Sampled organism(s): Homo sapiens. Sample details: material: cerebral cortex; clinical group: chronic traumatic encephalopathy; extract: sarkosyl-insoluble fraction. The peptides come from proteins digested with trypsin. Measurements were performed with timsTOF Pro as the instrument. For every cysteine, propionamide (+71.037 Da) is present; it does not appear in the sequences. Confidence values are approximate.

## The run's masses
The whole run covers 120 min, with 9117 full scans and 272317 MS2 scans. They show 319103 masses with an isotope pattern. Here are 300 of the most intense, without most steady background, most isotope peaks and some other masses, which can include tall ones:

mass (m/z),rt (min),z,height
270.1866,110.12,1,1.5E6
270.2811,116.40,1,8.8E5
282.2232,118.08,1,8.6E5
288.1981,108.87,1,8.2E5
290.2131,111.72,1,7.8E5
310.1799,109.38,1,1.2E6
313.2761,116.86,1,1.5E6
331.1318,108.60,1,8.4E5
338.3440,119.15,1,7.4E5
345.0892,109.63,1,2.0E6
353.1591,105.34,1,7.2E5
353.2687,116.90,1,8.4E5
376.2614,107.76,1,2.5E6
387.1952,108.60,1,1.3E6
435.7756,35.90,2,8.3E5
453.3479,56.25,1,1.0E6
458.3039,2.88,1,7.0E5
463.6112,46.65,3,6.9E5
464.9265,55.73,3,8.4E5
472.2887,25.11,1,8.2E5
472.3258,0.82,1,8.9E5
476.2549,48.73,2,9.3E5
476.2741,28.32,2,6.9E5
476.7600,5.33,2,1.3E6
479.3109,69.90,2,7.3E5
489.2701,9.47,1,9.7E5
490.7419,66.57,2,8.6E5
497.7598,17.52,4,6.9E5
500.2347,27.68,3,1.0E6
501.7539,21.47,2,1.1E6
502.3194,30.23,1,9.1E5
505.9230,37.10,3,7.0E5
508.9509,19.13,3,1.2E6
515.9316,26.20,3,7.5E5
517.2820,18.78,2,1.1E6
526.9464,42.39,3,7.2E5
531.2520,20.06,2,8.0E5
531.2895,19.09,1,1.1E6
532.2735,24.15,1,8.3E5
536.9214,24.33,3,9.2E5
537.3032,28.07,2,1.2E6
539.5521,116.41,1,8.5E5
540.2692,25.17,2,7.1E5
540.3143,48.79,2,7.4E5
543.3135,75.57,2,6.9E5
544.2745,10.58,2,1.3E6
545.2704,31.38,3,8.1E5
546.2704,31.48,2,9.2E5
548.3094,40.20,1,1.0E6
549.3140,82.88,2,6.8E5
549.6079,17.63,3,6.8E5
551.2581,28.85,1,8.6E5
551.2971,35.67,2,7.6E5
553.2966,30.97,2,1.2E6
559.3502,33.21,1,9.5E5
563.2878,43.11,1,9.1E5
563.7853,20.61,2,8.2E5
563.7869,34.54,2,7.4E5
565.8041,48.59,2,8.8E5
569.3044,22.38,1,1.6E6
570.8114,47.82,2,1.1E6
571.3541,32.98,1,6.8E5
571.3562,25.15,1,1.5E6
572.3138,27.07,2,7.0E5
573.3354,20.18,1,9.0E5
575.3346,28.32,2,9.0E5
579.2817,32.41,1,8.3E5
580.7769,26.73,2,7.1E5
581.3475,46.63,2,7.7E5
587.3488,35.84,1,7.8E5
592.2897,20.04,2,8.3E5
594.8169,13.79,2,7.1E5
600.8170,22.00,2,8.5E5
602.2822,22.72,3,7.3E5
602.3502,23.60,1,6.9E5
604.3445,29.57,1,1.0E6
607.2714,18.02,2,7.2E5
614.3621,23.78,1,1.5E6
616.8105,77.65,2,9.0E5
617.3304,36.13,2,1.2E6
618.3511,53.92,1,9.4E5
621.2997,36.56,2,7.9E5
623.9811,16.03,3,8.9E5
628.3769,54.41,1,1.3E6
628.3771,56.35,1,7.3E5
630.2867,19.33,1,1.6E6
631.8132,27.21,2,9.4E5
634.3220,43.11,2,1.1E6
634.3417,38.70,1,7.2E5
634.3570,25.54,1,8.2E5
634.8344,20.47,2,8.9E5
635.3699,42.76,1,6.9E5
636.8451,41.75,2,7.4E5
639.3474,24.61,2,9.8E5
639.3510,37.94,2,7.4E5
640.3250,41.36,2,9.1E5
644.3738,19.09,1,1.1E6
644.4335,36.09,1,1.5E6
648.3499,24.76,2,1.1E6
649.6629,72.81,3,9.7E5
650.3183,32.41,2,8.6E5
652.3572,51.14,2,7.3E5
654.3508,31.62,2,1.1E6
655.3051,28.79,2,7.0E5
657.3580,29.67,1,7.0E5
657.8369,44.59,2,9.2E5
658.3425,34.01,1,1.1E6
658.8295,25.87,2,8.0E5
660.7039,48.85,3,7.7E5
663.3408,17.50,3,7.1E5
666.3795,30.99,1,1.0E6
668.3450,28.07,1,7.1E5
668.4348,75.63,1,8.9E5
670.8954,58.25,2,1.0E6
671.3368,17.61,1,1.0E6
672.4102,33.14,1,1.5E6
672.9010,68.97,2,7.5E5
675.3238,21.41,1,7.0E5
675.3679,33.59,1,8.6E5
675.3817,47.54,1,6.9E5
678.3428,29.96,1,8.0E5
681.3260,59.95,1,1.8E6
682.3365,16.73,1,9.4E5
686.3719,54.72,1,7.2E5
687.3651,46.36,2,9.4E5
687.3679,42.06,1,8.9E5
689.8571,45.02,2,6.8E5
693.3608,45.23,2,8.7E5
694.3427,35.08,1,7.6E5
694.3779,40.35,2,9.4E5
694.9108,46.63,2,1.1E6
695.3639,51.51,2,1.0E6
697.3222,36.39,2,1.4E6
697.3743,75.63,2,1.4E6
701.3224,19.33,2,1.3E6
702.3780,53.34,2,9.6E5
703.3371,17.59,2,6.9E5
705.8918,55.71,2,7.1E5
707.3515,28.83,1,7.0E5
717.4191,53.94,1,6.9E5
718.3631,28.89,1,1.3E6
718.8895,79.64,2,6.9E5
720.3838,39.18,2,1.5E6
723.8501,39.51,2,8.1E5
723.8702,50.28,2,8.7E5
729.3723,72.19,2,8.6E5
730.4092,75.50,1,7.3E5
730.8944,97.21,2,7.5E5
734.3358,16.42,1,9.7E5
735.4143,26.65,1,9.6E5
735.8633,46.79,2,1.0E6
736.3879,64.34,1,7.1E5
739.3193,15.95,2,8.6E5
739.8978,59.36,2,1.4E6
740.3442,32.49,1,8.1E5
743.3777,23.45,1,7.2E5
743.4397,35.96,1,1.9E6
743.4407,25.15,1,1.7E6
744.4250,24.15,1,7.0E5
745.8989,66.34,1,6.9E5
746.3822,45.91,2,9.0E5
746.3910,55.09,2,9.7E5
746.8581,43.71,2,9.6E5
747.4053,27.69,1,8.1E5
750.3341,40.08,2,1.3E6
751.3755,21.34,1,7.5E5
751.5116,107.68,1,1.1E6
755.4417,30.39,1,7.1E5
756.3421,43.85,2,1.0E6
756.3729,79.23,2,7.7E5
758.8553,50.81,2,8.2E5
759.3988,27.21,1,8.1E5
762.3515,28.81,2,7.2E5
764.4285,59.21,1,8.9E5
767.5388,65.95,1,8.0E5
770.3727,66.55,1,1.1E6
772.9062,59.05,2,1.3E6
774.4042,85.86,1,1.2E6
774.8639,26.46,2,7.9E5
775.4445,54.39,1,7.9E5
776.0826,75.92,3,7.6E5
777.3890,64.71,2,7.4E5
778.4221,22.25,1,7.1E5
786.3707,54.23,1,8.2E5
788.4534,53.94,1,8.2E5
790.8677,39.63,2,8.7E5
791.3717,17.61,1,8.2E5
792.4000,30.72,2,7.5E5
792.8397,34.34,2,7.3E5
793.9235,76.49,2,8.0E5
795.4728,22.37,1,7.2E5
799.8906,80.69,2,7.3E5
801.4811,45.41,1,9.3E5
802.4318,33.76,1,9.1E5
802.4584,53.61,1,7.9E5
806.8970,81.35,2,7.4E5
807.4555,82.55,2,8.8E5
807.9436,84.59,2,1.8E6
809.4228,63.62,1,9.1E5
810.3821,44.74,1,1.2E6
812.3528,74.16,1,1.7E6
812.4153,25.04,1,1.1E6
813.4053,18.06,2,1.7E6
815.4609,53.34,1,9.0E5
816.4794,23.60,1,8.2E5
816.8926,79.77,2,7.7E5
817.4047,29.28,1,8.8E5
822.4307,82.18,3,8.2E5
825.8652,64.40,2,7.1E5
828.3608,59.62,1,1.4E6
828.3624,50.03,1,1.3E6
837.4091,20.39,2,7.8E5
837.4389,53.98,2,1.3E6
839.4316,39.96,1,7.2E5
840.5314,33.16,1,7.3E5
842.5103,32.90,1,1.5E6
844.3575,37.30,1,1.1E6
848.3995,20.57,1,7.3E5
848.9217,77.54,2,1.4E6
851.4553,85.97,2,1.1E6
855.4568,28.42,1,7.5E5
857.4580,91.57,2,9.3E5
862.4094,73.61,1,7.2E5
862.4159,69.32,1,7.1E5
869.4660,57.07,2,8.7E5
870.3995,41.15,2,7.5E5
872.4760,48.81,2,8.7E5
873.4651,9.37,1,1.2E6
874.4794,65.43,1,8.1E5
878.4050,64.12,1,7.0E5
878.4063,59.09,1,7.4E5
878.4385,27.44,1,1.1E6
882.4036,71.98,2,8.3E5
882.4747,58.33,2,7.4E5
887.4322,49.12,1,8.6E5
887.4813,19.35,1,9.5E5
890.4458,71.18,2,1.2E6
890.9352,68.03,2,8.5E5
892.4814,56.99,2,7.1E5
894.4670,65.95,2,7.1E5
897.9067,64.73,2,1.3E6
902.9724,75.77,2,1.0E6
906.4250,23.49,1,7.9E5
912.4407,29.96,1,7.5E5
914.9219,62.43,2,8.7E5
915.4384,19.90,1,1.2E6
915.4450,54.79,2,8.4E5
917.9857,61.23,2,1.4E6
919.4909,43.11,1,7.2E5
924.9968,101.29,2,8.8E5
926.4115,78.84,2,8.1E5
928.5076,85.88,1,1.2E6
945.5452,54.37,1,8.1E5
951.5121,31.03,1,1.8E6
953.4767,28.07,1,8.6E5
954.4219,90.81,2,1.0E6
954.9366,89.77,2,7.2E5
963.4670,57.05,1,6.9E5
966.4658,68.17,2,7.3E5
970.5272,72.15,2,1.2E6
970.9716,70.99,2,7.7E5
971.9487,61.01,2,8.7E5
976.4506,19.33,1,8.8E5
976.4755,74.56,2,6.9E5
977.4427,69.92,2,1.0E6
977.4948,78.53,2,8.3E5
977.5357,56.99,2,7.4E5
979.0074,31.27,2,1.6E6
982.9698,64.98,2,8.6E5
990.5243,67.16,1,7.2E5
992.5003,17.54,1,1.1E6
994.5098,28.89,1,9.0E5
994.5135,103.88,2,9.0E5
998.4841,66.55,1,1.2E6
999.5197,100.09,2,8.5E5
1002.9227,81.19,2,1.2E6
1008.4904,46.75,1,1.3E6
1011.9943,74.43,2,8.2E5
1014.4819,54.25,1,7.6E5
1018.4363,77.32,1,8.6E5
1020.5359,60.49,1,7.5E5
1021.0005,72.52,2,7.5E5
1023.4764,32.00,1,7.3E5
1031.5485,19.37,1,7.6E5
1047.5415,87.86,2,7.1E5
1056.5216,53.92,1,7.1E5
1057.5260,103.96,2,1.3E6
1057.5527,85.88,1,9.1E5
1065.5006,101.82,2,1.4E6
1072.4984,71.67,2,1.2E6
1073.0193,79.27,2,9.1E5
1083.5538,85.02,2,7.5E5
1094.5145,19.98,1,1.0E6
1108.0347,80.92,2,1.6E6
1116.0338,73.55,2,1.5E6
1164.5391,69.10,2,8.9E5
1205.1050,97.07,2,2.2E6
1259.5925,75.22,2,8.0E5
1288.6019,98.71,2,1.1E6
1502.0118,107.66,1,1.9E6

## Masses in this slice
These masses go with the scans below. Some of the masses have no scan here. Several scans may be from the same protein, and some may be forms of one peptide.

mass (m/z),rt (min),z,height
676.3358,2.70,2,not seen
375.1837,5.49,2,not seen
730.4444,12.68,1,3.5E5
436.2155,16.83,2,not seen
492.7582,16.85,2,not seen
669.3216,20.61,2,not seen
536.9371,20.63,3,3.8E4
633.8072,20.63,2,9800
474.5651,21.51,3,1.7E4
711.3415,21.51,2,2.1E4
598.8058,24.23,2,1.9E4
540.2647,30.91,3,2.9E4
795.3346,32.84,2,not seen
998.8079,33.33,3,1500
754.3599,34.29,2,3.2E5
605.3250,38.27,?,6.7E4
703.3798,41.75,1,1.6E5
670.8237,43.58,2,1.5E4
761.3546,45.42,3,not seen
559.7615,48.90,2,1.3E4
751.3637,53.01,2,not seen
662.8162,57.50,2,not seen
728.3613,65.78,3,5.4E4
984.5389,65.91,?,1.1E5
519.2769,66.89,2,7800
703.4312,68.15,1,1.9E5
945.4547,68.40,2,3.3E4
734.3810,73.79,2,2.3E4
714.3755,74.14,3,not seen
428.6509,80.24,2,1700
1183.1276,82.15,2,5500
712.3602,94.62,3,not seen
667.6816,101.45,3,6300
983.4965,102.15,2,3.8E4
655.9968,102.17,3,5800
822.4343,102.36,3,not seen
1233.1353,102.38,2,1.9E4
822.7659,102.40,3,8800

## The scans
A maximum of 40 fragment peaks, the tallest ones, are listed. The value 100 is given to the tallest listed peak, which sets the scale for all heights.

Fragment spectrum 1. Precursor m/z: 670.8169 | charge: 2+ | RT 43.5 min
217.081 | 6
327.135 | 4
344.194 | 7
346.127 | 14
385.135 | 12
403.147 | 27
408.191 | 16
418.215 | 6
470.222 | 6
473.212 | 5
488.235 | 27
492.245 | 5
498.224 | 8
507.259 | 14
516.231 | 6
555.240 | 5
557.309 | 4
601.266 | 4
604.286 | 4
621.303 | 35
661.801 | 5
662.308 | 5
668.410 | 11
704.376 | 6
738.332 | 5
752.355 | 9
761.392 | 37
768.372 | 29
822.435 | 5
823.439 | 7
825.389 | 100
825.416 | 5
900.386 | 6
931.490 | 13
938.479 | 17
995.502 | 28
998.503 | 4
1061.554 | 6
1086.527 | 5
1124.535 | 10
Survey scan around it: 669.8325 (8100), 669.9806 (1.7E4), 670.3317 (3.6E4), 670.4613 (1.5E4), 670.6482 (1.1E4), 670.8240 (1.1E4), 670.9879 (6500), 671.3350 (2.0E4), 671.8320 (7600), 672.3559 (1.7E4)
First choice: TDEGLGFNVM[Oxidation]GGK
Confidence: confident
Could also be: none
What each peak is: 217.08 (b2), 344.19 (y4-CH4SO), 346.13 (b3), 385.14 (b4-H2O), 403.15 (b4), 408.19 (y4), 488.24 (a5), 498.22 (b5-H2O), 507.26 (y5), 516.23 (b5), 555.24 (b6-H2O), 557.31 (y6-CH4SO), 621.30 (y6), 661.80 (parent-H2O 2+), 662.31 (parent-NH3 2+), 704.38 (y7-CH4SO), 761.39 (y8-CH4SO), 768.37 (y7), 825.39 (y8), 938.48 (y9), 995.50 (y10), 1124.54 (y11)

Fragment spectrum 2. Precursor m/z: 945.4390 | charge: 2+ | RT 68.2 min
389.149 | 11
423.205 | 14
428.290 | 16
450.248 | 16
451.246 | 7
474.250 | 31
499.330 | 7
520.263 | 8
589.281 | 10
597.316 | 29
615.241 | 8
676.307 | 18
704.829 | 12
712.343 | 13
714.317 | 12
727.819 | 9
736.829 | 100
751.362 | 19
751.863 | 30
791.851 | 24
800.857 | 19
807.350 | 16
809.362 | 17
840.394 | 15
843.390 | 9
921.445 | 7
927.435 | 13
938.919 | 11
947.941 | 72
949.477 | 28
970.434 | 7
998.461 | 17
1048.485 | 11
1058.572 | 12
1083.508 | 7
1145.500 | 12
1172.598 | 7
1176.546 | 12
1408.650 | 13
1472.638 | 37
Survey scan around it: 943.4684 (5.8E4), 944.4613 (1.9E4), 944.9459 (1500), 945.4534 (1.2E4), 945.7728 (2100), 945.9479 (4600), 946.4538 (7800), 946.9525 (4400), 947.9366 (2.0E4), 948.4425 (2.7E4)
First choice: AMADPEVQQIMSDPAMR
Confidence: confident
Could also be: none
What each peak is: 389.15 (b4), 474.25 (y4), 589.28 (y5), 615.24 (b6), 676.31 (y6), 714.32 (b7), 751.36 (y13 2+), 751.86 (y13 2+ iso1), 807.35 (y7), 970.43 (b9), 1048.49 (y9), 1083.51 (b10), 1176.55 (y10)

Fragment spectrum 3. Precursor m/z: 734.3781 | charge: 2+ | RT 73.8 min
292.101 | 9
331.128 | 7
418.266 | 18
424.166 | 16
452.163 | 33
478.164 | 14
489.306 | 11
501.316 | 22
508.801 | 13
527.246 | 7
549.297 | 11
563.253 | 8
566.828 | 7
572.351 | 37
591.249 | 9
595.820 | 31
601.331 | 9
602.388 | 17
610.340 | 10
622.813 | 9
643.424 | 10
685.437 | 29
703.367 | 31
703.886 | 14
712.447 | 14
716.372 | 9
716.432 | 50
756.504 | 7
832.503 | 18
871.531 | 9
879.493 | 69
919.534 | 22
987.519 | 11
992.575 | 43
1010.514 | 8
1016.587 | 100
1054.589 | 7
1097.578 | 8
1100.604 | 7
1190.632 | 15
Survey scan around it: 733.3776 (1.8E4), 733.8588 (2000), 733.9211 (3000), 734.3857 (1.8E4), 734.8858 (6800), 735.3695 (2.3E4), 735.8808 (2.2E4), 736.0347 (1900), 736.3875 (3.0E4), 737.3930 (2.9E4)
First choice: YNCPSFLAAALAR
Confidence: confident
Could also be: none
What each peak is: 424.17 (a3), 452.16 (b3), 501.32 (y5), 508.80 (y10 2+), 572.35 (y6), 595.82 (y11 2+), 685.44 (y7), 832.50 (y8), 919.53 (y9), 1016.59 (y10), 1190.63 (y11)
Probably mixed in: DASGM[Oxidation]LYNLASAIK/2 at m/z 735.37, with 418.27 (y4), 489.31 (y5), 602.39 (y6), 716.43 (y7), 879.49 (y8), 992.58 (y9)

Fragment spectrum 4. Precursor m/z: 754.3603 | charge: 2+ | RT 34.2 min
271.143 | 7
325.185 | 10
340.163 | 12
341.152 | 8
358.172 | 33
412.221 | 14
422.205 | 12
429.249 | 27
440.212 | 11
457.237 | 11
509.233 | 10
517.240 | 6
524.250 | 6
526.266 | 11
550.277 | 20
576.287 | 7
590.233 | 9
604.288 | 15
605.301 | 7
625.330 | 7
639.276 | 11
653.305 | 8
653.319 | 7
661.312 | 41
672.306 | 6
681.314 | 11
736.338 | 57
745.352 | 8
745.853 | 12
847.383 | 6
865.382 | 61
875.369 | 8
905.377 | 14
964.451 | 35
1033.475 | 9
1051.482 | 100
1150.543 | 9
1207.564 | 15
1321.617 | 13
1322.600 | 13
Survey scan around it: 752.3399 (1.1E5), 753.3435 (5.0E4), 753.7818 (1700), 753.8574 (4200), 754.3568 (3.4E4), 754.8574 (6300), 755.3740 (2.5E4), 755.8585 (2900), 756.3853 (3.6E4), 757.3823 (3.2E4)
First choice: SVNGVSVEGEHHEK
Confidence: confident
Could also be: none
What each peak is: 340.16 (b4-H2O), 358.17 (b4), 429.25 (a5), 440.21 (b5-NH3), 457.24 (b5), 517.24 (y9-H2O 2+), 526.27 (b6-H2O), 550.28 (y4), 604.29 (y11 2+), 625.33 (b7-H2O), 661.31 (y12 2+), 672.31 (b13-H2O 2+), 681.31 (b13 2+), 736.34 (y6), 745.35 (parent-H2O 2+), 745.85 (parent-NH3 2+), 865.38 (y7), 964.45 (y8), 1033.48 (y9-H2O), 1051.48 (y9), 1150.54 (y10), 1207.56 (y11), 1321.62 (y12)

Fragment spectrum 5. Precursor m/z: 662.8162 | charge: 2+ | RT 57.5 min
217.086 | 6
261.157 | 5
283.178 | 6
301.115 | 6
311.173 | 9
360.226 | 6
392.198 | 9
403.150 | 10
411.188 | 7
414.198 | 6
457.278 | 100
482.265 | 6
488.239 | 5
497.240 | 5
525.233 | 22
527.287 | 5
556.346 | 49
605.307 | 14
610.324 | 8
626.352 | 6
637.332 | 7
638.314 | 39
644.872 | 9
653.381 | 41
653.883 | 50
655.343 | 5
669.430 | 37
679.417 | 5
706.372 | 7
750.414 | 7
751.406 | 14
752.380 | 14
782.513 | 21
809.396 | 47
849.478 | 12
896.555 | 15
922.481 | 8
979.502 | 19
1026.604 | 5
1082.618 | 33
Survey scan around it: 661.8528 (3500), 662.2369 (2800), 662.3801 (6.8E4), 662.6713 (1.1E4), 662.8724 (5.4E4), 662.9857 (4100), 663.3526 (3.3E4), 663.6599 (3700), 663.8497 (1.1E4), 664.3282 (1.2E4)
Compared with scan 1, this peptide measures about 16.00 Da lighter. The peaks in common include that scan's b2 and b4. Moved by the same mass: scan 1's y4 to 392.20, y6 to 605.31, y7 to 752.38, y8 to 809.40, y9 to 922.48.
First choice: TDEGLGFNVMGGK
Confidence: confident
Could also be: none
What each peak is: 217.09 (b2), 261.16 (y3), 392.20 (y4), 403.15 (b4), 605.31 (y6), 752.38 (y7), 809.40 (y8), 922.48 (y9), 979.50 (y10)

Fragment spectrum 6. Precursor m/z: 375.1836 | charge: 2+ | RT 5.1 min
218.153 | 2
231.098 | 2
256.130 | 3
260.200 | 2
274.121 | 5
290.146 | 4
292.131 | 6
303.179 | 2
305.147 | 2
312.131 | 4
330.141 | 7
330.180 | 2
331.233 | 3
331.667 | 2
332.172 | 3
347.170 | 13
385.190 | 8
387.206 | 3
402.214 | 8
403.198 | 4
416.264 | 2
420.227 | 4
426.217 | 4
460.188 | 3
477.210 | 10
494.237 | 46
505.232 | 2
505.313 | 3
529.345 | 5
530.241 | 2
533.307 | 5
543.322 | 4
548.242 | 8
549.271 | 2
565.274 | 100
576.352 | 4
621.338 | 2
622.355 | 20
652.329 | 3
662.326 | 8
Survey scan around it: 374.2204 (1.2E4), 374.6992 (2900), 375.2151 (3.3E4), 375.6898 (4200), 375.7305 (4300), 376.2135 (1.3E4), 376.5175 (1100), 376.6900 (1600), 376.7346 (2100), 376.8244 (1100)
First choice: SPAFGDR
Confidence: confident
Could also be: none
What each peak is: 256.13 (b3), 290.15 (y2), 330.14 (y3-NH3), 331.67 (y6 2+), 347.17 (y3), 385.19 (b4-H2O), 403.20 (b4), 477.21 (y4-NH3), 494.24 (y4), 548.24 (y5-NH3), 565.27 (y5), 662.33 (y6)

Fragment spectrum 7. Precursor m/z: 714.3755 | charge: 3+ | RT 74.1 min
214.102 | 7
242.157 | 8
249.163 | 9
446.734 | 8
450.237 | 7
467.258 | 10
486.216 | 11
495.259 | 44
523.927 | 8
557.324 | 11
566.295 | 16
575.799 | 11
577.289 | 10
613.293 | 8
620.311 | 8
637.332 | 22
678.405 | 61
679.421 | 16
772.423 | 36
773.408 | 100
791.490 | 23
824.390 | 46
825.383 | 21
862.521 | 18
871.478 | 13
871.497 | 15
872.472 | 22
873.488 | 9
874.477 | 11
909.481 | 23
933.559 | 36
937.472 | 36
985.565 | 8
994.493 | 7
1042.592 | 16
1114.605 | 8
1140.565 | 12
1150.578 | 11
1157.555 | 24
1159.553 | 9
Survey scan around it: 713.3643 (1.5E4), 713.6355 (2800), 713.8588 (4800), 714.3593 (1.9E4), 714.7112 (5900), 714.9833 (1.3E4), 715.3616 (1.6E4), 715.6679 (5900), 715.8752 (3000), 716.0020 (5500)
First choice: none found

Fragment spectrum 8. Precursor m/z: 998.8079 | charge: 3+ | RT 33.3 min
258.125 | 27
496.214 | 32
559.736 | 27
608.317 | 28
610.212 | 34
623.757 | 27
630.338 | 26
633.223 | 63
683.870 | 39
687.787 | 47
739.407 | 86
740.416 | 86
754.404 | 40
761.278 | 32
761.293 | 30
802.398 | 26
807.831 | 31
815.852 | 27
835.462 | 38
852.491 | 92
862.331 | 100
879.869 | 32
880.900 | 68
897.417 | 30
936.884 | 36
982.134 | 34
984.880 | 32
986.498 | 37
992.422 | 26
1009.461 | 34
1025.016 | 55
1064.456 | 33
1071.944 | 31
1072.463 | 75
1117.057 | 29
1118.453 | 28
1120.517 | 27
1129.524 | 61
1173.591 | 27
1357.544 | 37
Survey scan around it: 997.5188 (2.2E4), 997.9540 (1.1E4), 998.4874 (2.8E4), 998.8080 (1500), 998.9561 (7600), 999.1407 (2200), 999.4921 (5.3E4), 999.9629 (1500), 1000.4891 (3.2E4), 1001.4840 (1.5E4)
First choice: QQQQLLIQQQQQQQQQQTQQN[Deamidated]HM[Oxidation]S
Confidence: possible
Could also be: QQQQLLIQQQQQQQQQQTQQ[Deamidated]NHM[Oxidation]S [unlikely]
Localization is not certain.
What each peak is for the first candidate: 496.21 (b4-NH3), 559.74 (y9 2+), 608.32 (b5-H2O), 623.76 (y10 2+), 633.22 (y5), 687.79 (y11 2+), 739.41 (b6), 761.29 (y6), 815.85 (y13 2+), 835.46 (b7-NH3), 852.49 (b7), 862.33 (y7), 879.87 (y14 2+), 1071.94 (y17 2+), 1118.45 (y9), 1357.54 (y11-NH3)

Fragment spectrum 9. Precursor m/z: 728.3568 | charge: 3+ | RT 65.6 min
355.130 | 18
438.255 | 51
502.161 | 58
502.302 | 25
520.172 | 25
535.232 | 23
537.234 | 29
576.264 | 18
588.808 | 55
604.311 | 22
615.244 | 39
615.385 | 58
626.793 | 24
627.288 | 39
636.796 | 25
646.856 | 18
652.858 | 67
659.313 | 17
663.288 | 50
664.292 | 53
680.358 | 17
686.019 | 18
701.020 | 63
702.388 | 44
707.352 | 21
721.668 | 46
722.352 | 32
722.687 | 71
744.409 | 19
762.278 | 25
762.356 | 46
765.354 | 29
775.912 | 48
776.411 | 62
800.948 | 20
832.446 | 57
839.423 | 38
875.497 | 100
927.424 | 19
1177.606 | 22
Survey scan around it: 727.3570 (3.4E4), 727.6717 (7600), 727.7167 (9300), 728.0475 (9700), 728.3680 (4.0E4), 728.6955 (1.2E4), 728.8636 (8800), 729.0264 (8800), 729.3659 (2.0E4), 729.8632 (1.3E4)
First choice: EGADM[Dioxidation]LMVKP[Oxidation]GMPYLDIVR
Confidence: unlikely
Could also be: EGADM[Dioxidation]LMVKPGM[Oxidation]PYLDIVR [unlikely]; EGADMLM[Dioxidation]VKPGM[Oxidation]PYLDIVR [unlikely]
Localization is not certain.
What each peak is for the first candidate: 355.13 (b4-H2O), 438.26 (y7 2+), 502.30 (y4), 588.81 (y10 2+), 615.39 (y5), 652.86 (y11 2+), 702.39 (y12 2+), 722.35 (parent-H2O 3+), 722.69 (parent-NH3 3+), 762.28 (b7-H2O), 875.50 (y7)

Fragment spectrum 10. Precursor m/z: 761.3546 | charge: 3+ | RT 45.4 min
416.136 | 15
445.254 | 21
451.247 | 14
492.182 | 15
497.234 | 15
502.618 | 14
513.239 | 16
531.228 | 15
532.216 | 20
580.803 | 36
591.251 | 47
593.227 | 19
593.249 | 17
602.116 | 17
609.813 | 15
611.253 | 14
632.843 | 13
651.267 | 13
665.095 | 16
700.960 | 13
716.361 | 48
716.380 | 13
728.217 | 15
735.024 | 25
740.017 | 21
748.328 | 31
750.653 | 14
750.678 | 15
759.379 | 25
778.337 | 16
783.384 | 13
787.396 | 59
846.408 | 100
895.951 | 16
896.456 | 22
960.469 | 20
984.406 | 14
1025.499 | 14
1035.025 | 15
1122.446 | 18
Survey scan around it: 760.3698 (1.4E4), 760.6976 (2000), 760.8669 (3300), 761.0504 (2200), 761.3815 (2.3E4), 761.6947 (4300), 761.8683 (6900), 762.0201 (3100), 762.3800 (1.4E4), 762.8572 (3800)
First choice: SM[Oxidation]EQVCGGDKPYIAPSDLER
Confidence: probable
Could also be: none
What each peak is: 492.18 (b4), 531.23 (internal EQVC), 580.80 (y10 2+), 591.25 (b5), 716.36 (y6), 740.02 (parent-CH4SO 3+), 748.33 (b13 2+), 759.38 (y14 2+), 787.40 (y7), 846.41 (y15 2+), 895.95 (y16 2+), 896.46 (y16 2+ iso1), 1122.45 (b10)

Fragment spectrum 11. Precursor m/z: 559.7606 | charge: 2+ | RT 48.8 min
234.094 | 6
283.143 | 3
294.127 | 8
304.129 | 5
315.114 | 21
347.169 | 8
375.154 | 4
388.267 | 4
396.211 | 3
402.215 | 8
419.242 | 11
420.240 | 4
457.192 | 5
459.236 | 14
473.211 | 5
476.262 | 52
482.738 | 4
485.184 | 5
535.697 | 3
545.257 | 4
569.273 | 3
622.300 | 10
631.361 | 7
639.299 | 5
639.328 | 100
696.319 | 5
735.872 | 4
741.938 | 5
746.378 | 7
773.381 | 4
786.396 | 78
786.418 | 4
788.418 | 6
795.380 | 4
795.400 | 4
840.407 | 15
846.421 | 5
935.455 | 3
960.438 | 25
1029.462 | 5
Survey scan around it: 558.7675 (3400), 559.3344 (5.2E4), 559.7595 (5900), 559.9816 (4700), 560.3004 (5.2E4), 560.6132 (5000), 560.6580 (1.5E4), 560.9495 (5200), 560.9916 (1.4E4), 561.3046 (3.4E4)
First choice: ASCFYGPFR
Confidence: confident
Could also be: none
What each peak is: 315.11 (b3-H2O), 402.22 (y3-NH3), 419.24 (y3), 459.24 (y4-NH3), 476.26 (y4), 485.18 (internal CFY), 622.30 (y5-NH3), 639.33 (y5), 786.40 (y6), 960.44 (y7), 1029.46 (y8-H2O)

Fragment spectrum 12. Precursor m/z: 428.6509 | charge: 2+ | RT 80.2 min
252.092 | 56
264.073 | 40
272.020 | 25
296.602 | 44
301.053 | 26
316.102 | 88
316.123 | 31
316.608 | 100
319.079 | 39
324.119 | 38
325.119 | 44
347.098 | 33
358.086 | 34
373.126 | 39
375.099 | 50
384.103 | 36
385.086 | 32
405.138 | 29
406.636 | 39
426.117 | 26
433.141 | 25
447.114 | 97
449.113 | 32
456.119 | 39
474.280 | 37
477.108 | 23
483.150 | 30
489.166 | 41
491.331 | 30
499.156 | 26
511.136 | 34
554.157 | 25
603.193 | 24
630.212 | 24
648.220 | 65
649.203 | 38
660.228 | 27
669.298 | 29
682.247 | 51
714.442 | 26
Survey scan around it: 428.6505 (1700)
First choice: unassigned

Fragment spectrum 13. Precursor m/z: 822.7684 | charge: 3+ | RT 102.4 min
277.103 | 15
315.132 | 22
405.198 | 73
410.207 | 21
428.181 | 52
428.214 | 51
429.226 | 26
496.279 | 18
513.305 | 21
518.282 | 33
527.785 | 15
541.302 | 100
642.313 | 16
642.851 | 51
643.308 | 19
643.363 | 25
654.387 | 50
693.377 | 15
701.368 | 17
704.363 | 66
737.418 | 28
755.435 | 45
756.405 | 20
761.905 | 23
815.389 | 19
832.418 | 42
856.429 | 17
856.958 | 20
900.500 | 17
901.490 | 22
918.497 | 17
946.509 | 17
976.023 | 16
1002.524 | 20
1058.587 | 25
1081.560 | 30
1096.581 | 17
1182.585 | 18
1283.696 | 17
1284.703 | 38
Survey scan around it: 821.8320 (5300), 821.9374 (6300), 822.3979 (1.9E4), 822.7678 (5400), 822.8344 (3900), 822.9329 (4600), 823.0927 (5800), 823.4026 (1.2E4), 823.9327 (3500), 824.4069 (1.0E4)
First choice: AGADIIITYYTPQ[Deamidated]LLQWLKEE
Confidence: probable
Could also be: none
What each peak is: 277.10 (y2), 315.13 (b4), 405.20 (y3), 410.21 (b5-H2O), 428.18 (internal TYY), 428.21 (b5), 513.31 (a6), 518.28 (y4), 541.30 (b6), 642.85 (y10 2+), 654.39 (b7), 693.38 (y11 2+), 704.36 (y5), 737.42 (b8-H2O), 755.44 (b8), 756.41 (y18 3+), 815.39 (y6-NH3), 832.42 (y6), 856.43 (y13 2+), 900.50 (b9-H2O), 918.50 (b9), 1058.59 (y8), 1081.56 (b10), 1182.59 (b11), 1284.70 (y10)

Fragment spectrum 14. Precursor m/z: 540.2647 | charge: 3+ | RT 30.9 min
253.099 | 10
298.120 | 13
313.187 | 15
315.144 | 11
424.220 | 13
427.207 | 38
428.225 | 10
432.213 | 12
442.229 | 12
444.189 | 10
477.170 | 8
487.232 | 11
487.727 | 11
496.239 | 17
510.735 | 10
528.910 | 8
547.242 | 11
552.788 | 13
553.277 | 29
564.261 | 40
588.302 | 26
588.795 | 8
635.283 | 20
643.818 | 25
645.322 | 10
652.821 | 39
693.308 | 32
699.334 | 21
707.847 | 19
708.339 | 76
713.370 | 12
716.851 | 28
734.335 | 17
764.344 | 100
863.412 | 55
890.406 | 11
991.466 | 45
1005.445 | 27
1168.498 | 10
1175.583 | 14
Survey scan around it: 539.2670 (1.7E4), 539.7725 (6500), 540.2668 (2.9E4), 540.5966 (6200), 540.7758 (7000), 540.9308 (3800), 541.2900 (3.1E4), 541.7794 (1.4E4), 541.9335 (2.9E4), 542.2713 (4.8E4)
First choice: WQEALQVAEHHDR
Confidence: confident
Could also be: none
What each peak is: 298.12 (b2-NH3), 313.19 (internal ALQ), 315.14 (b2), 427.21 (y3), 432.21 (y7 2+), 442.23 (internal QEAL), 444.19 (b3), 487.23 (y8-H2O 2+), 487.73 (y8-NH3 2+), 496.24 (y8 2+), 547.24 (y4-NH3), 552.79 (y9 2+), 564.26 (y4), 588.30 (y10 2+), 643.82 (y11-H2O 2+), 652.82 (y11 2+), 693.31 (y5), 707.85 (y12-H2O 2+), 708.34 (y12-NH3 2+), 716.85 (y12 2+), 764.34 (y6), 863.41 (y7), 991.47 (y8), 1175.58 (y10)

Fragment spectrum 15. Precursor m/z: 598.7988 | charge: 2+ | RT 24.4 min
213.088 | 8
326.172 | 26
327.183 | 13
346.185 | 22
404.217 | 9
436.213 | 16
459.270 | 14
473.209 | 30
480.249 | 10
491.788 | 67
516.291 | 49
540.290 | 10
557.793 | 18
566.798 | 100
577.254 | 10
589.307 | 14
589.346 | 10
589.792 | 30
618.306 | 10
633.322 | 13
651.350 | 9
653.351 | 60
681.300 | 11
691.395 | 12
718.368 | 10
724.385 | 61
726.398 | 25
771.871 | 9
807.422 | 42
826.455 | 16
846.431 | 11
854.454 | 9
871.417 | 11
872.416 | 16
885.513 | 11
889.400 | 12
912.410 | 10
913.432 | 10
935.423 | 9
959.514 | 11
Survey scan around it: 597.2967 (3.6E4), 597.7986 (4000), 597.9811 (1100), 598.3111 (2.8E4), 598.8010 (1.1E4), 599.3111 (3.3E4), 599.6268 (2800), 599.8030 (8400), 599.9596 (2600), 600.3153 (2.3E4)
First choice: [Formyl]-EALMAHGLGNR
Confidence: possible
Could also be: none
What each peak is: 327.18 (y6 2+), 346.19 (y3), 459.27 (y4), 473.21 (b4), 516.29 (y5), 589.79 (parent-H2O 2+), 653.35 (y6), 681.30 (b6), 724.39 (y7)

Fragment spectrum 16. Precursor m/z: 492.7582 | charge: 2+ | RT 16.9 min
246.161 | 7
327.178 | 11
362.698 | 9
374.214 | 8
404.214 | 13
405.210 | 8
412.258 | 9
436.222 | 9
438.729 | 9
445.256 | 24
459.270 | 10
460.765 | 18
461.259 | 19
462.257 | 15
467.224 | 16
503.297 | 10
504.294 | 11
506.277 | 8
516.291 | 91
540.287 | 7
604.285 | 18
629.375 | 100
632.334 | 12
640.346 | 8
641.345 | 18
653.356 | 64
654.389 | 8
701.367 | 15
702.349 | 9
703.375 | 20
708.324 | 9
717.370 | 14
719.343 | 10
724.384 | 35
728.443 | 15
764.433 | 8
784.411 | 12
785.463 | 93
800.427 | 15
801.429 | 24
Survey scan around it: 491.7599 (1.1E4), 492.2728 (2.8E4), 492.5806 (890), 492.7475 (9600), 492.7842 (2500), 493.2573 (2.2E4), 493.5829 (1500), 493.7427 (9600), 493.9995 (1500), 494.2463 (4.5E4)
First choice: LM[Oxidation]AHGLGNR
Confidence: confident
Could also be: none
What each peak is: 327.18 (y6 2+), 362.70 (y7 2+), 404.21 (y8-CH4SO 2+), 436.22 (y8 2+), 459.27 (y4), 516.29 (y5), 653.36 (y6), 724.38 (y7)

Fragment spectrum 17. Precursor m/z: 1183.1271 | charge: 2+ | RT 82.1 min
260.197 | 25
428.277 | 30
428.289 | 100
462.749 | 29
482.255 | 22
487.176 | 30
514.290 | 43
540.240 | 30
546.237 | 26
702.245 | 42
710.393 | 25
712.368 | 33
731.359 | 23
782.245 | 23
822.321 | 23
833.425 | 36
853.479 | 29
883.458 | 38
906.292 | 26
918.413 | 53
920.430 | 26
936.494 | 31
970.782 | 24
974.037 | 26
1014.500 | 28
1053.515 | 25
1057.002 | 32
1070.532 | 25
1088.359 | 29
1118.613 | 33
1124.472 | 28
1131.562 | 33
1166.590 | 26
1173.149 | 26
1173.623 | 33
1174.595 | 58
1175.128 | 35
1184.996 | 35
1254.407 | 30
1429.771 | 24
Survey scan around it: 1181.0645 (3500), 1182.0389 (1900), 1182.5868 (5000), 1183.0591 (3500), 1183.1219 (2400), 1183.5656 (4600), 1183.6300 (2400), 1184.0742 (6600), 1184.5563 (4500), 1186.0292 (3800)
First choice: unidentified

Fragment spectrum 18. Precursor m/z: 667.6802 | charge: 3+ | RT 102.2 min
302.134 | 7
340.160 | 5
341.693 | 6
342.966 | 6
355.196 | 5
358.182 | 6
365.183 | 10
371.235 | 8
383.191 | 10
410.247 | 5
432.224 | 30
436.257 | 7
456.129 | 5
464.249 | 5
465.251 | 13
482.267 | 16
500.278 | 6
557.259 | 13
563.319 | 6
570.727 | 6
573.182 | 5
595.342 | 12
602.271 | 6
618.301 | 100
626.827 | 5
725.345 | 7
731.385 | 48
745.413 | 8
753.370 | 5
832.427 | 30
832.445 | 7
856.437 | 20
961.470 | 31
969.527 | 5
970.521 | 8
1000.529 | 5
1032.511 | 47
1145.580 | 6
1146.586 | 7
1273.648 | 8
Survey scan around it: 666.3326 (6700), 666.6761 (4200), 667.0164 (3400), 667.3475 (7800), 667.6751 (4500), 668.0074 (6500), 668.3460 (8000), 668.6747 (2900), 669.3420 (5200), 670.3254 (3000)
First choice: EIGTVIDQIAETLWEQR
Confidence: confident
Could also be: none
What each peak is: 302.13 (internal AET), 383.19 (b4-H2O), 432.22 (y3), 482.27 (b5-H2O), 500.28 (b5), 595.34 (b6-H2O), 618.30 (y4), 731.39 (y5), 832.43 (y6), 856.44 (b8), 961.47 (y7), 969.53 (b9), 1032.51 (y8), 1145.58 (y9), 1146.59 (y9 iso1), 1273.65 (y10)

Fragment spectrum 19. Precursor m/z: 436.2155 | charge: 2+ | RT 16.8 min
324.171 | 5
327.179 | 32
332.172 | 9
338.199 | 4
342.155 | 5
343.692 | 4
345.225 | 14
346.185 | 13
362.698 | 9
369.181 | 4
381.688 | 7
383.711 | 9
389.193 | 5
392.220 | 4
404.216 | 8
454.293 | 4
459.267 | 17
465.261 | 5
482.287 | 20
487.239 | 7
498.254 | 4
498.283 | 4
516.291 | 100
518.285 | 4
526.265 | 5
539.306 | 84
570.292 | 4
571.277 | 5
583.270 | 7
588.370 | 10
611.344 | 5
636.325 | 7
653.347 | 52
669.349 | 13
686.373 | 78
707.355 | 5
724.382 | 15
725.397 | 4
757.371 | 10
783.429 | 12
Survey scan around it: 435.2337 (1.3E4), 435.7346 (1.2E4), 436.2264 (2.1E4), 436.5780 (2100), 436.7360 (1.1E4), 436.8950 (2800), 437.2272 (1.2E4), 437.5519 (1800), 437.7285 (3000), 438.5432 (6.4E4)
Compared with scan 16, this peptide measures about 113.09 Da lighter. Shared peaks include scan 16's y4, y5, y6, y6 2+, y7 and y7 2+.
First choice: M[Oxidation]AHGLGNR
Confidence: confident
Could also be: none
What each peak is: 327.18 (y6 2+), 346.19 (y3), 362.70 (y7 2+), 404.22 (parent-CH4SO 2+), 459.27 (y4), 516.29 (y5), 583.27 (b6), 636.33 (y6-NH3), 653.35 (y6), 707.36 (y7-NH3), 724.38 (y7)

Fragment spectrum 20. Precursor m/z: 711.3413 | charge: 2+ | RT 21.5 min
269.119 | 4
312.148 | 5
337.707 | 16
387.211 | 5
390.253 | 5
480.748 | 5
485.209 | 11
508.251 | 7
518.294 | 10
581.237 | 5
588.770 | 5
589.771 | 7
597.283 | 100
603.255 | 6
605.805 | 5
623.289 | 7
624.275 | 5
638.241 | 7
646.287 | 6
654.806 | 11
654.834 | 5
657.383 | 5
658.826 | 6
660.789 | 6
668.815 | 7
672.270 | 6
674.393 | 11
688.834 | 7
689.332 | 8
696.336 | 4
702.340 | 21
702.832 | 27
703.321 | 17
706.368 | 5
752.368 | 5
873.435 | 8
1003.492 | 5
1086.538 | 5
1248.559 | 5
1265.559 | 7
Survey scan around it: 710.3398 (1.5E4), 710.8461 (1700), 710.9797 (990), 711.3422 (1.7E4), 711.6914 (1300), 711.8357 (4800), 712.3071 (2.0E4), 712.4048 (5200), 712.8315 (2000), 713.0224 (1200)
First choice: LDCETDREITR
Confidence: probable
Could also be: none
What each peak is: 337.71 (y5 2+), 518.29 (y4), 588.77 (y9-NH3 2+), 597.28 (y9 2+), 624.28 (b10 2+), 646.29 (y10-NH3 2+), 654.81 (y10 2+), 674.39 (y5), 702.34 (parent-H2O 2+), 702.83 (parent-NH3 2+), 873.44 (y7-NH3)

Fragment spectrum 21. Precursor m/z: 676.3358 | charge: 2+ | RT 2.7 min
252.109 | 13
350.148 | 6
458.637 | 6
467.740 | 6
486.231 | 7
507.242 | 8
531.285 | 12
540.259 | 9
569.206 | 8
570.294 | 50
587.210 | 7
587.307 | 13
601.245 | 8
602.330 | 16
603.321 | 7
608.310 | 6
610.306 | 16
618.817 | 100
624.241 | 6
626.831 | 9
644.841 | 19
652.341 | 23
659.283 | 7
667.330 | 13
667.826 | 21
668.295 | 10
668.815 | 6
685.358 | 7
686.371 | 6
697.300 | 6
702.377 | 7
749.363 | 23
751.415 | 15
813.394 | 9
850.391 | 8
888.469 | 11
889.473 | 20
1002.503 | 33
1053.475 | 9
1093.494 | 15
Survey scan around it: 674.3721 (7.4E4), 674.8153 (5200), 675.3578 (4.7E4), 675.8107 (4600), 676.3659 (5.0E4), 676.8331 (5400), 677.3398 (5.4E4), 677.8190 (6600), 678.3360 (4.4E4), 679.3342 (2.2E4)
First choice: DPHNHVLYSNR
Confidence: confident
Could also be: none
What each peak is: 252.11 (internal HN), 350.15 (b3), 570.29 (y9 2+), 601.25 (b5), 610.31 (y10-NH3 2+), 618.82 (y10 2+), 652.34 (y5), 667.33 (parent-H2O 2+), 667.83 (parent-NH3 2+), 751.42 (y6), 813.39 (b7), 888.47 (y7), 1002.50 (y8)

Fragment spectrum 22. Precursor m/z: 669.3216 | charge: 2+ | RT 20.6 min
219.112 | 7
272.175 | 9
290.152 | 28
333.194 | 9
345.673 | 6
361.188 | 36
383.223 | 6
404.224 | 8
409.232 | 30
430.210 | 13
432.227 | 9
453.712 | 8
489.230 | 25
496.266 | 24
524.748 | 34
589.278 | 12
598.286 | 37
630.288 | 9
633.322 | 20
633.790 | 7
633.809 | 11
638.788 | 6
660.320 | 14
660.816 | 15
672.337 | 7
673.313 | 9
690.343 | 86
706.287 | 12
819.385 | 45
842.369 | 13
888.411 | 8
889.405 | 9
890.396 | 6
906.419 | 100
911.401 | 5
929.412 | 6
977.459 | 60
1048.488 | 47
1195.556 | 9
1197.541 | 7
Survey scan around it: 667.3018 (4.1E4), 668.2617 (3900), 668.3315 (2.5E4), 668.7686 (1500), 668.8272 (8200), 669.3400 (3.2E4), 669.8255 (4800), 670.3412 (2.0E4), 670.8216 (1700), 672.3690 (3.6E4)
First choice: AAFAASEGHSHPR
Confidence: confident
Could also be: none
What each peak is: 219.11 (internal AF), 272.18 (y2), 290.15 (b3), 333.19 (a4), 345.67 (y6 2+), 361.19 (b4), 409.23 (y3), 432.23 (b5), 453.71 (y8 2+), 489.23 (y9 2+), 496.27 (y4), 524.75 (y10 2+), 589.28 (y11-H2O 2+), 598.29 (y11 2+), 630.29 (b7-H2O), 633.32 (y5), 633.81 (y12 2+), 660.32 (parent-H2O 2+), 660.82 (parent-NH3 2+), 672.34 (y6-H2O), 673.31 (y6-NH3), 690.34 (y6), 819.39 (y7), 842.37 (b9), 888.41 (y8-H2O), 889.41 (y8-NH3), 906.42 (y8), 911.40 (b10-H2O), 929.41 (b10), 977.46 (y9), 1048.49 (y10), 1195.56 (y11)

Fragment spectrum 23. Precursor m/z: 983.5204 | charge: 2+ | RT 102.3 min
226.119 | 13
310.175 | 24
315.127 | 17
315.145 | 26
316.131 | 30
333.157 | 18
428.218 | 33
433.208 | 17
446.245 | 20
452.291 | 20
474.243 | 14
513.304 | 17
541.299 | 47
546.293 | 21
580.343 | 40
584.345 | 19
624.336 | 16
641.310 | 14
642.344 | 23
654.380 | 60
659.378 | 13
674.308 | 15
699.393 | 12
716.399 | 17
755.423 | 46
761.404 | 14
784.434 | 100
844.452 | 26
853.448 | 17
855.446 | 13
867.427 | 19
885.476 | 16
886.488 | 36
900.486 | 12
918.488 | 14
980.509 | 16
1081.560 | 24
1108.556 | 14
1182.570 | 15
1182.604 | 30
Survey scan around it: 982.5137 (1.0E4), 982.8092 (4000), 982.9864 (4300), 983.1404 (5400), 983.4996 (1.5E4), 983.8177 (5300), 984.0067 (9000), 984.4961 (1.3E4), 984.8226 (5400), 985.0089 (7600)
Against scan 13, this peptide measures about 500.26 Da lighter. The peaks in common include scan 13's b4, b5, b6, b7, b8, b9, b10 and b11. Shifted by that mass: scan 13's y10 to 784.43 (y6 here).
First choice: AGADIIITYYTPQLLQW
Confidence: confident
Could also be: none
What each peak is: 226.12 (internal PQ), 315.13 (b4), 315.15 (y2-H2O), 316.13 (y2-NH3), 333.16 (y2), 428.22 (b5), 446.25 (y3), 513.30 (a6), 541.30 (b6), 580.34 (internal PQLLQ), 654.38 (b7), 755.42 (b8), 784.43 (y6), 885.48 (y7), 900.49 (b9-H2O), 918.49 (b9), 1081.56 (b10), 1182.60 (b11)

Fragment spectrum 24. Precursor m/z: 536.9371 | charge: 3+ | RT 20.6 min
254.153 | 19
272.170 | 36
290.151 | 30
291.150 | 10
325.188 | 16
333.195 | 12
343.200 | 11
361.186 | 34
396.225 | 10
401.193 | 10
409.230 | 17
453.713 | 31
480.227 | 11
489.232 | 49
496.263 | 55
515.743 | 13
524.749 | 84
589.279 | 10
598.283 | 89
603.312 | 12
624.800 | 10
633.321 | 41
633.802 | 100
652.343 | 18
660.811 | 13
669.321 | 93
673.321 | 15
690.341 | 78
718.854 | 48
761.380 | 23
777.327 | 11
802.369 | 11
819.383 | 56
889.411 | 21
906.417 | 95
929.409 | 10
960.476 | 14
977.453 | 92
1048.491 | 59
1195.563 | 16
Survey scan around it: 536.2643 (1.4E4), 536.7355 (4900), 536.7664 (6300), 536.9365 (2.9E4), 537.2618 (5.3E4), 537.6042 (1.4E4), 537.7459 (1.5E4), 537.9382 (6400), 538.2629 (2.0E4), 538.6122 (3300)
Compared with scan 22, the neutral mass is about 271.16 Da heavier. Shared peaks include that scan's y8 2+, y9, y9 2+, y10, y10 2+, y11, y11 2+ and y12 2+.
First choice: ATVAAFAASEGHSHPR
Confidence: confident
Could also be: none
What each peak is: 254.15 (b3-H2O), 272.17 (y2), 290.15 (internal AAF), 325.19 (b4-H2O), 343.20 (b4), 361.19 (internal AAFA), 396.23 (b5-H2O), 401.19 (y7-H2O 2+), 409.23 (y3), 453.71 (y8 2+), 480.23 (y9-H2O 2+), 489.23 (y9 2+), 496.26 (y4), 515.74 (y10-H2O 2+), 524.75 (y10 2+), 589.28 (y11-H2O 2+), 598.28 (y11 2+), 624.80 (y12-H2O 2+), 633.32 (y5), 633.80 (y12 2+), 660.81 (y13-NH3 2+), 669.32 (b14 2+), 673.32 (y6-NH3), 690.34 (y6), 718.85 (y14 2+), 819.38 (y7), 906.42 (y8), 977.45 (y9), 1048.49 (y10), 1195.56 (y11)

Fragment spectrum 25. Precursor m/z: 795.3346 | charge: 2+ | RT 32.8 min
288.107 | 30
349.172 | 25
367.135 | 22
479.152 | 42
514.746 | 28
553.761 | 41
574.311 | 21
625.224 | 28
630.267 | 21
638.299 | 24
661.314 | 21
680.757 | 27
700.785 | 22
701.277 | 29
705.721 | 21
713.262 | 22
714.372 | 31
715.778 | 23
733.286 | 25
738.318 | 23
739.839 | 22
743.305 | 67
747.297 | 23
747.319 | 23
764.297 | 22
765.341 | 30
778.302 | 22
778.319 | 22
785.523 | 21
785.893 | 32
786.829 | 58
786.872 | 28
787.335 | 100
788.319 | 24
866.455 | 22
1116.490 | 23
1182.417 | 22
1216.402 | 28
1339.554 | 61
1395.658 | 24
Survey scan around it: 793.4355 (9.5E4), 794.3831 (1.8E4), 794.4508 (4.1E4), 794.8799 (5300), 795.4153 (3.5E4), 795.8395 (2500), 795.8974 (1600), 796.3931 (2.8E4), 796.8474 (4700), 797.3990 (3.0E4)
First choice: NHDEESLECLCR
Confidence: probable
Could also be: none
What each peak is: 367.14 (b3), 479.15 (b4-NH3), 625.22 (b5), 738.32 (y11 2+), 765.34 (y5), 786.83 (parent-NH3 2+), 787.34 (parent-NH3 2+ iso1)

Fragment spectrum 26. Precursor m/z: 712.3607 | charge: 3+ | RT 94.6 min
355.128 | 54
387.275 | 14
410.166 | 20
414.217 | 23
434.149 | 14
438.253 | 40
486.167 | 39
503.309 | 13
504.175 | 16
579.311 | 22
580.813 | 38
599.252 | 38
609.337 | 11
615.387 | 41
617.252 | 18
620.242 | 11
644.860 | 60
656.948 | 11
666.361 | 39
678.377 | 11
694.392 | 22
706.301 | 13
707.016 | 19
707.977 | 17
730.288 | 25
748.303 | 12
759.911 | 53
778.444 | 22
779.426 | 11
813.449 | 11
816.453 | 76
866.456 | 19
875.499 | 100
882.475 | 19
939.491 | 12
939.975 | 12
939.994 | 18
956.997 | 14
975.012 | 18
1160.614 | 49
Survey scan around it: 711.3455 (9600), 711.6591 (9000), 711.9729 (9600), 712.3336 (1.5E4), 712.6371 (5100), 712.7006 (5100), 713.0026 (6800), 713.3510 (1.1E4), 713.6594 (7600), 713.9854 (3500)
First choice: EGADMLMVKPGMPYLDIVR
Confidence: confident
Could also be: none
What each peak is: 355.13 (b4-H2O), 387.28 (y3), 414.22 (internal KPGM), 438.25 (y7 2+), 486.17 (b5-H2O), 504.18 (b5), 580.81 (y10 2+), 599.25 (b6-H2O), 615.39 (y5), 617.25 (b6), 644.86 (y11 2+), 694.39 (y12 2+), 730.29 (b7-H2O), 748.30 (b7), 759.91 (y13 2+), 778.44 (y6), 816.45 (y14 2+), 875.50 (y7), 939.49 (y16 2+), 939.99 (y16 2+ iso1), 975.01 (y17 2+), 1160.61 (y10)

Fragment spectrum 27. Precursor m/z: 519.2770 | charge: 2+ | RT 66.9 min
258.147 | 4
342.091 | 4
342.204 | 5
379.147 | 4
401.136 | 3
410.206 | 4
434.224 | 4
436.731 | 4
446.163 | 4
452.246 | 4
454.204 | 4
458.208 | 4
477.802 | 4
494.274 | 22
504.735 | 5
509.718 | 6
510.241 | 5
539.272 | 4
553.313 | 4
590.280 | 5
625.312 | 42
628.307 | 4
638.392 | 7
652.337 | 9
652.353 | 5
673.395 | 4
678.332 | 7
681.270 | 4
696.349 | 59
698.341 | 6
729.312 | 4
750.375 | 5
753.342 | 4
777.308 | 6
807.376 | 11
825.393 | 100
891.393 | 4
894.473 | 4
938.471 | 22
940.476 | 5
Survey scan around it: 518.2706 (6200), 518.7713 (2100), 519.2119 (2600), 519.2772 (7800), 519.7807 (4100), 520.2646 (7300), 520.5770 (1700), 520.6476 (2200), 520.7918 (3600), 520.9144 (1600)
First choice: VLEAMTAFR
Confidence: confident
Could also be: none
What each peak is: 342.20 (b3), 494.27 (y4), 625.31 (y5), 678.33 (y6-H2O), 696.35 (y6), 807.38 (y7-H2O), 825.39 (y7), 938.47 (y8)

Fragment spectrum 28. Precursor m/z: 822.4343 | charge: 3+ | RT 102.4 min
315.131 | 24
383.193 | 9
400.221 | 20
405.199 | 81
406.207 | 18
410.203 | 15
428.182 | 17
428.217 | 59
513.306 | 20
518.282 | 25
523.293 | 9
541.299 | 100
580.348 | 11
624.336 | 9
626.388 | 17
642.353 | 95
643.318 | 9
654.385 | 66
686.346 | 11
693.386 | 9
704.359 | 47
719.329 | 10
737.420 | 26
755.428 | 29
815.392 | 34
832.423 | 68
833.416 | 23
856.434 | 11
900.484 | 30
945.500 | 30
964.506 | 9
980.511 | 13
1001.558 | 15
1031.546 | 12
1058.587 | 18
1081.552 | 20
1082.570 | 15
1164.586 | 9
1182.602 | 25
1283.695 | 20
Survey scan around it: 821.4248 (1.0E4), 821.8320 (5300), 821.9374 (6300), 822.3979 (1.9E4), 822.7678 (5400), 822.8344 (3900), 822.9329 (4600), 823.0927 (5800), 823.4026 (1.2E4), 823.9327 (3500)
Against scan 13, the neutral mass is about 1.00 Da lighter. Recurring here: scan 13's b8, b10, b11, y3, y4, y5, y6 and y8. Moved by the same mass, divided by the ion's charge: that scan's y10 to 1283.70, y10 2+ to 642.35.
First choice: AGADIIITYYTPQLLQWLKEE
Confidence: confident
Could also be: none
What each peak is: 315.13 (b4), 400.22 (a5), 405.20 (y3), 410.20 (b5-H2O), 428.18 (internal TYY), 428.22 (b5), 513.31 (a6), 518.28 (y4), 523.29 (b6-H2O), 541.30 (b6), 580.35 (internal PQLLQ), 626.39 (a7), 642.35 (y10 2+), 654.39 (b7), 686.35 (y5-H2O), 704.36 (y5), 737.42 (b8-H2O), 755.43 (b8), 815.39 (y6-NH3), 832.42 (y6), 900.48 (b9-H2O), 945.50 (y7), 1058.59 (y8), 1081.55 (b10), 1164.59 (b11-H2O), 1182.60 (b11), 1283.70 (y10)

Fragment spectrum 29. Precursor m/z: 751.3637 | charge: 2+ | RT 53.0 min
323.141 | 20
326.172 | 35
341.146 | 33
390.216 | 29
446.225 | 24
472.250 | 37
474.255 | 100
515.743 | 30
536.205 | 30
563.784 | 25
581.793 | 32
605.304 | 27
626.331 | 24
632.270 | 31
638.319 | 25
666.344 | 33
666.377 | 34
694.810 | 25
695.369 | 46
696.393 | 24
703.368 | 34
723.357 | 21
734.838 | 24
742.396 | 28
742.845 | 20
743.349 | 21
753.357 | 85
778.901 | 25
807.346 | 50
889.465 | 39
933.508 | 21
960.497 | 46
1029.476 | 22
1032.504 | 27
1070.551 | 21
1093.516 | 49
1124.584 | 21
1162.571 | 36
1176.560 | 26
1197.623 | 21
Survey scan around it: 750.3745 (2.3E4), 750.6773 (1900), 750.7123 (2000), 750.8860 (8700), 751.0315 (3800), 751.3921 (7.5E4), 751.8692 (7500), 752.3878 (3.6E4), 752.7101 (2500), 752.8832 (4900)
First choice: PEVQQIMSDPAMR
Confidence: possible
Could also be: none
What each peak is: 326.17 (b3), 474.26 (y4), 515.74 (y9-H2O 2+), 638.32 (y11 2+), 695.37 (b6), 742.85 (parent-NH3 2+), 743.35 (parent-NH3 2+ iso1), 807.35 (y7), 1176.56 (y10)

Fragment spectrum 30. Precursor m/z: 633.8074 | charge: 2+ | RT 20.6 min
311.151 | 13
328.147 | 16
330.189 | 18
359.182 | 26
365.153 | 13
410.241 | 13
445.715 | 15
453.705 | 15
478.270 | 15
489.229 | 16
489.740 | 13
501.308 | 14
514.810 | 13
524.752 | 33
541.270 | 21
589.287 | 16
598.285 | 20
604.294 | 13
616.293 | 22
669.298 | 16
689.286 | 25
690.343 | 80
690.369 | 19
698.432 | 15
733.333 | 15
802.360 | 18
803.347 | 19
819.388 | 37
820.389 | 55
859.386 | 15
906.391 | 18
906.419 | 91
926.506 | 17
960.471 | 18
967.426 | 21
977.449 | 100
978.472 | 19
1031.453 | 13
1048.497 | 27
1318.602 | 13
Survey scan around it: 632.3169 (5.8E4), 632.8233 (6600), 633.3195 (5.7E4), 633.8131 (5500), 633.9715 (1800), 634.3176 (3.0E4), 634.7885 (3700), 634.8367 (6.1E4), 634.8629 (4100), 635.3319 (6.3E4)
Relative to scan 22, this peptide measures about 71.03 Da lighter. Recurring here: that scan's y7, y8, y8 2+, y9, y9 2+, y10, y10 2+ and y11 2+.
First choice: AFAASEGHSHPR
Confidence: confident
Could also be: none
What each peak is: 453.71 (y8 2+), 489.23 (y9 2+), 524.75 (y10 2+), 589.29 (y11-H2O 2+), 598.29 (y11 2+), 616.29 (y5-NH3), 690.34 (y6), 802.36 (y7-NH3), 819.39 (y7), 906.42 (y8), 977.45 (y9), 1031.45 (y10-NH3), 1048.50 (y10)

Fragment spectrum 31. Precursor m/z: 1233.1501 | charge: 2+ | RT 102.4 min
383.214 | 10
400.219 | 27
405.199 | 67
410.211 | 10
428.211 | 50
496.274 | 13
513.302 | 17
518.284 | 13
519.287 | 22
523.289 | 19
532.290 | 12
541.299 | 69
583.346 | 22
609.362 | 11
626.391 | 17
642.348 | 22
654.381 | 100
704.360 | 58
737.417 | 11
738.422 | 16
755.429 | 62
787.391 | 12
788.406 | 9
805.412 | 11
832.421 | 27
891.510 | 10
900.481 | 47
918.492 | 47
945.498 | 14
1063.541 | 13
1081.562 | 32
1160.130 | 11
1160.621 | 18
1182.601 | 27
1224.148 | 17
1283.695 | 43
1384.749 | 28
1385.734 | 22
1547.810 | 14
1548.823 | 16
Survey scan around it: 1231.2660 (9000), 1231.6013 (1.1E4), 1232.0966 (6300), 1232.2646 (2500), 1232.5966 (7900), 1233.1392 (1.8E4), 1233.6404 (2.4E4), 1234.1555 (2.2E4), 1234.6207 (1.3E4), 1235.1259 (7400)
Same neutral mass as scan 28, in a different charge state and at about the same time. Shared peaks include scan 28's b11, y3, y4, y5, y6, y7, y10 and y10 2+.
First choice: AGADIIITYYTPQLLQWLKEE
Confidence: confident
Could also be: none
What each peak is: 400.22 (a5), 405.20 (y3), 428.21 (b5), 513.30 (a6), 518.28 (y4), 523.29 (b6-H2O), 541.30 (b6), 626.39 (a7), 642.35 (y10 2+), 654.38 (b7), 704.36 (y5), 737.42 (b8-H2O), 755.43 (b8), 832.42 (y6), 900.48 (b9-H2O), 918.49 (b9), 945.50 (y7), 1063.54 (b10-H2O), 1081.56 (b10), 1160.13 (y19-H2O 2+), 1160.62 (y19-NH3 2+), 1182.60 (b11), 1224.15 (parent-H2O 2+), 1283.70 (y10), 1384.75 (y11), 1547.81 (y12), 1548.82 (y12 iso1)

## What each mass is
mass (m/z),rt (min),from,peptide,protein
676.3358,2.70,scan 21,DPHNHVLYSNR,STIP1
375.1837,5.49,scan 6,SPAFGDR,ALAD
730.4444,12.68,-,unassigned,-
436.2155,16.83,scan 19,M[Oxidation]AHGLGNR,ALAD
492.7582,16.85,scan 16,LM[Oxidation]AHGLGNR,ALAD
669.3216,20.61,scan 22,AAFAASEGHSHPR,LIN7A (or a close relative)
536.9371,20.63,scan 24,ATVAAFAASEGHSHPR,LIN7A (or a close relative)
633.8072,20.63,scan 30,AFAASEGHSHPR,LIN7A (or a close relative)
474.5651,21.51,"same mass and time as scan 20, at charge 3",LDCETDREITR,RAB12
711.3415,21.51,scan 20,LDCETDREITR,RAB12
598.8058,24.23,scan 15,[Formyl]-EALMAHGLGNR (only a guess),"ALAD, if the peptide is right"
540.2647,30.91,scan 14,WQEALQVAEHHDR,IFT140
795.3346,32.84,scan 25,NHDEESLECLCR,EIF4G1 (or a close relative)
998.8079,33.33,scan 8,QQQQLLIQQQQQQQQQQTQQN[Deamidated]HM[Oxidation]S (site uncertain),LIN7A
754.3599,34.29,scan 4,SVNGVSVEGEHHEK,LIN7A (or a close relative)
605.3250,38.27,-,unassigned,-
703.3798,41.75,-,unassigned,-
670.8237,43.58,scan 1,TDEGLGFNVM[Oxidation]GGK,LIN7A
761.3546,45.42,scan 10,SM[Oxidation]EQVCGGDKPYIAPSDLER,ATL2
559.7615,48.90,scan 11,ASCFYGPFR,ALAD
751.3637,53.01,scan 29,PEVQQIMSDPAMR (only a guess),"STIP1, if the peptide is right"
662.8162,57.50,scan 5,TDEGLGFNVMGGK,LIN7A
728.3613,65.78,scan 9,EGADM[Dioxidation]LMVKP[Oxidation]GMPYLDIVR (only a guess),"ALAD, if the peptide is right"
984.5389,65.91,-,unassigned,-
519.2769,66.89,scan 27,VLEAMTAFR,ALAD
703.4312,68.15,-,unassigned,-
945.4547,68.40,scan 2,AMADPEVQQIMSDPAMR,STIP1
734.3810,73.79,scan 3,YNCPSFLAAALAR,PPM1E
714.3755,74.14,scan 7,unassigned,-
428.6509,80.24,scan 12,unassigned,-
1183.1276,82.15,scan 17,unassigned,-
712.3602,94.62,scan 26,EGADMLMVKPGMPYLDIVR,ALAD
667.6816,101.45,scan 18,EIGTVIDQIAETLWEQR,a variant or close relative of ATL2
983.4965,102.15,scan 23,AGADIIITYYTPQLLQW,ALAD
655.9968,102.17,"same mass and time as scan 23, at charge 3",AGADIIITYYTPQLLQW,ALAD
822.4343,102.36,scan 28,AGADIIITYYTPQLLQWLKEE,ALAD
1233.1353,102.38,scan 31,AGADIIITYYTPQLLQWLKEE,ALAD
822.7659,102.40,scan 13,AGADIIITYYTPQ[Deamidated]LLQWLKEE,ALAD

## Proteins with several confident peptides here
- Scans 1, 4, 5, 8, 22, 24 and 30: 6 peptides of Protein lin-7 homolog A (LIN7A, O14910). These scans cover residues 92-107, 114-126, 157-170 and 210-233 of its 233 residues. 4 of the peptides could also come from a close relative.
- Scans 2 and 21: 2 peptides of Stress-induced-phosphoprotein 1 (STIP1, P31948). These scans cover residues 34-44 and 489-505 of its 543 residues. Scan 29 may belong here too.
- Scans 6, 11, 13, 16, 19, 23, 26, 27, 28 and 31: 8 peptides of Delta-aminolevulinic acid dehydratase (ALAD, P13716). These scans cover residues 182-190, 201-209, 215-221, 244-262, 300-308 and 310-330 of its 330 residues. Scans 9 and 15 may belong here too.
- Scans 10 and 18: 2 peptides of Atlastin-2 (ATL2, Q8NHH9) or of its close relatives.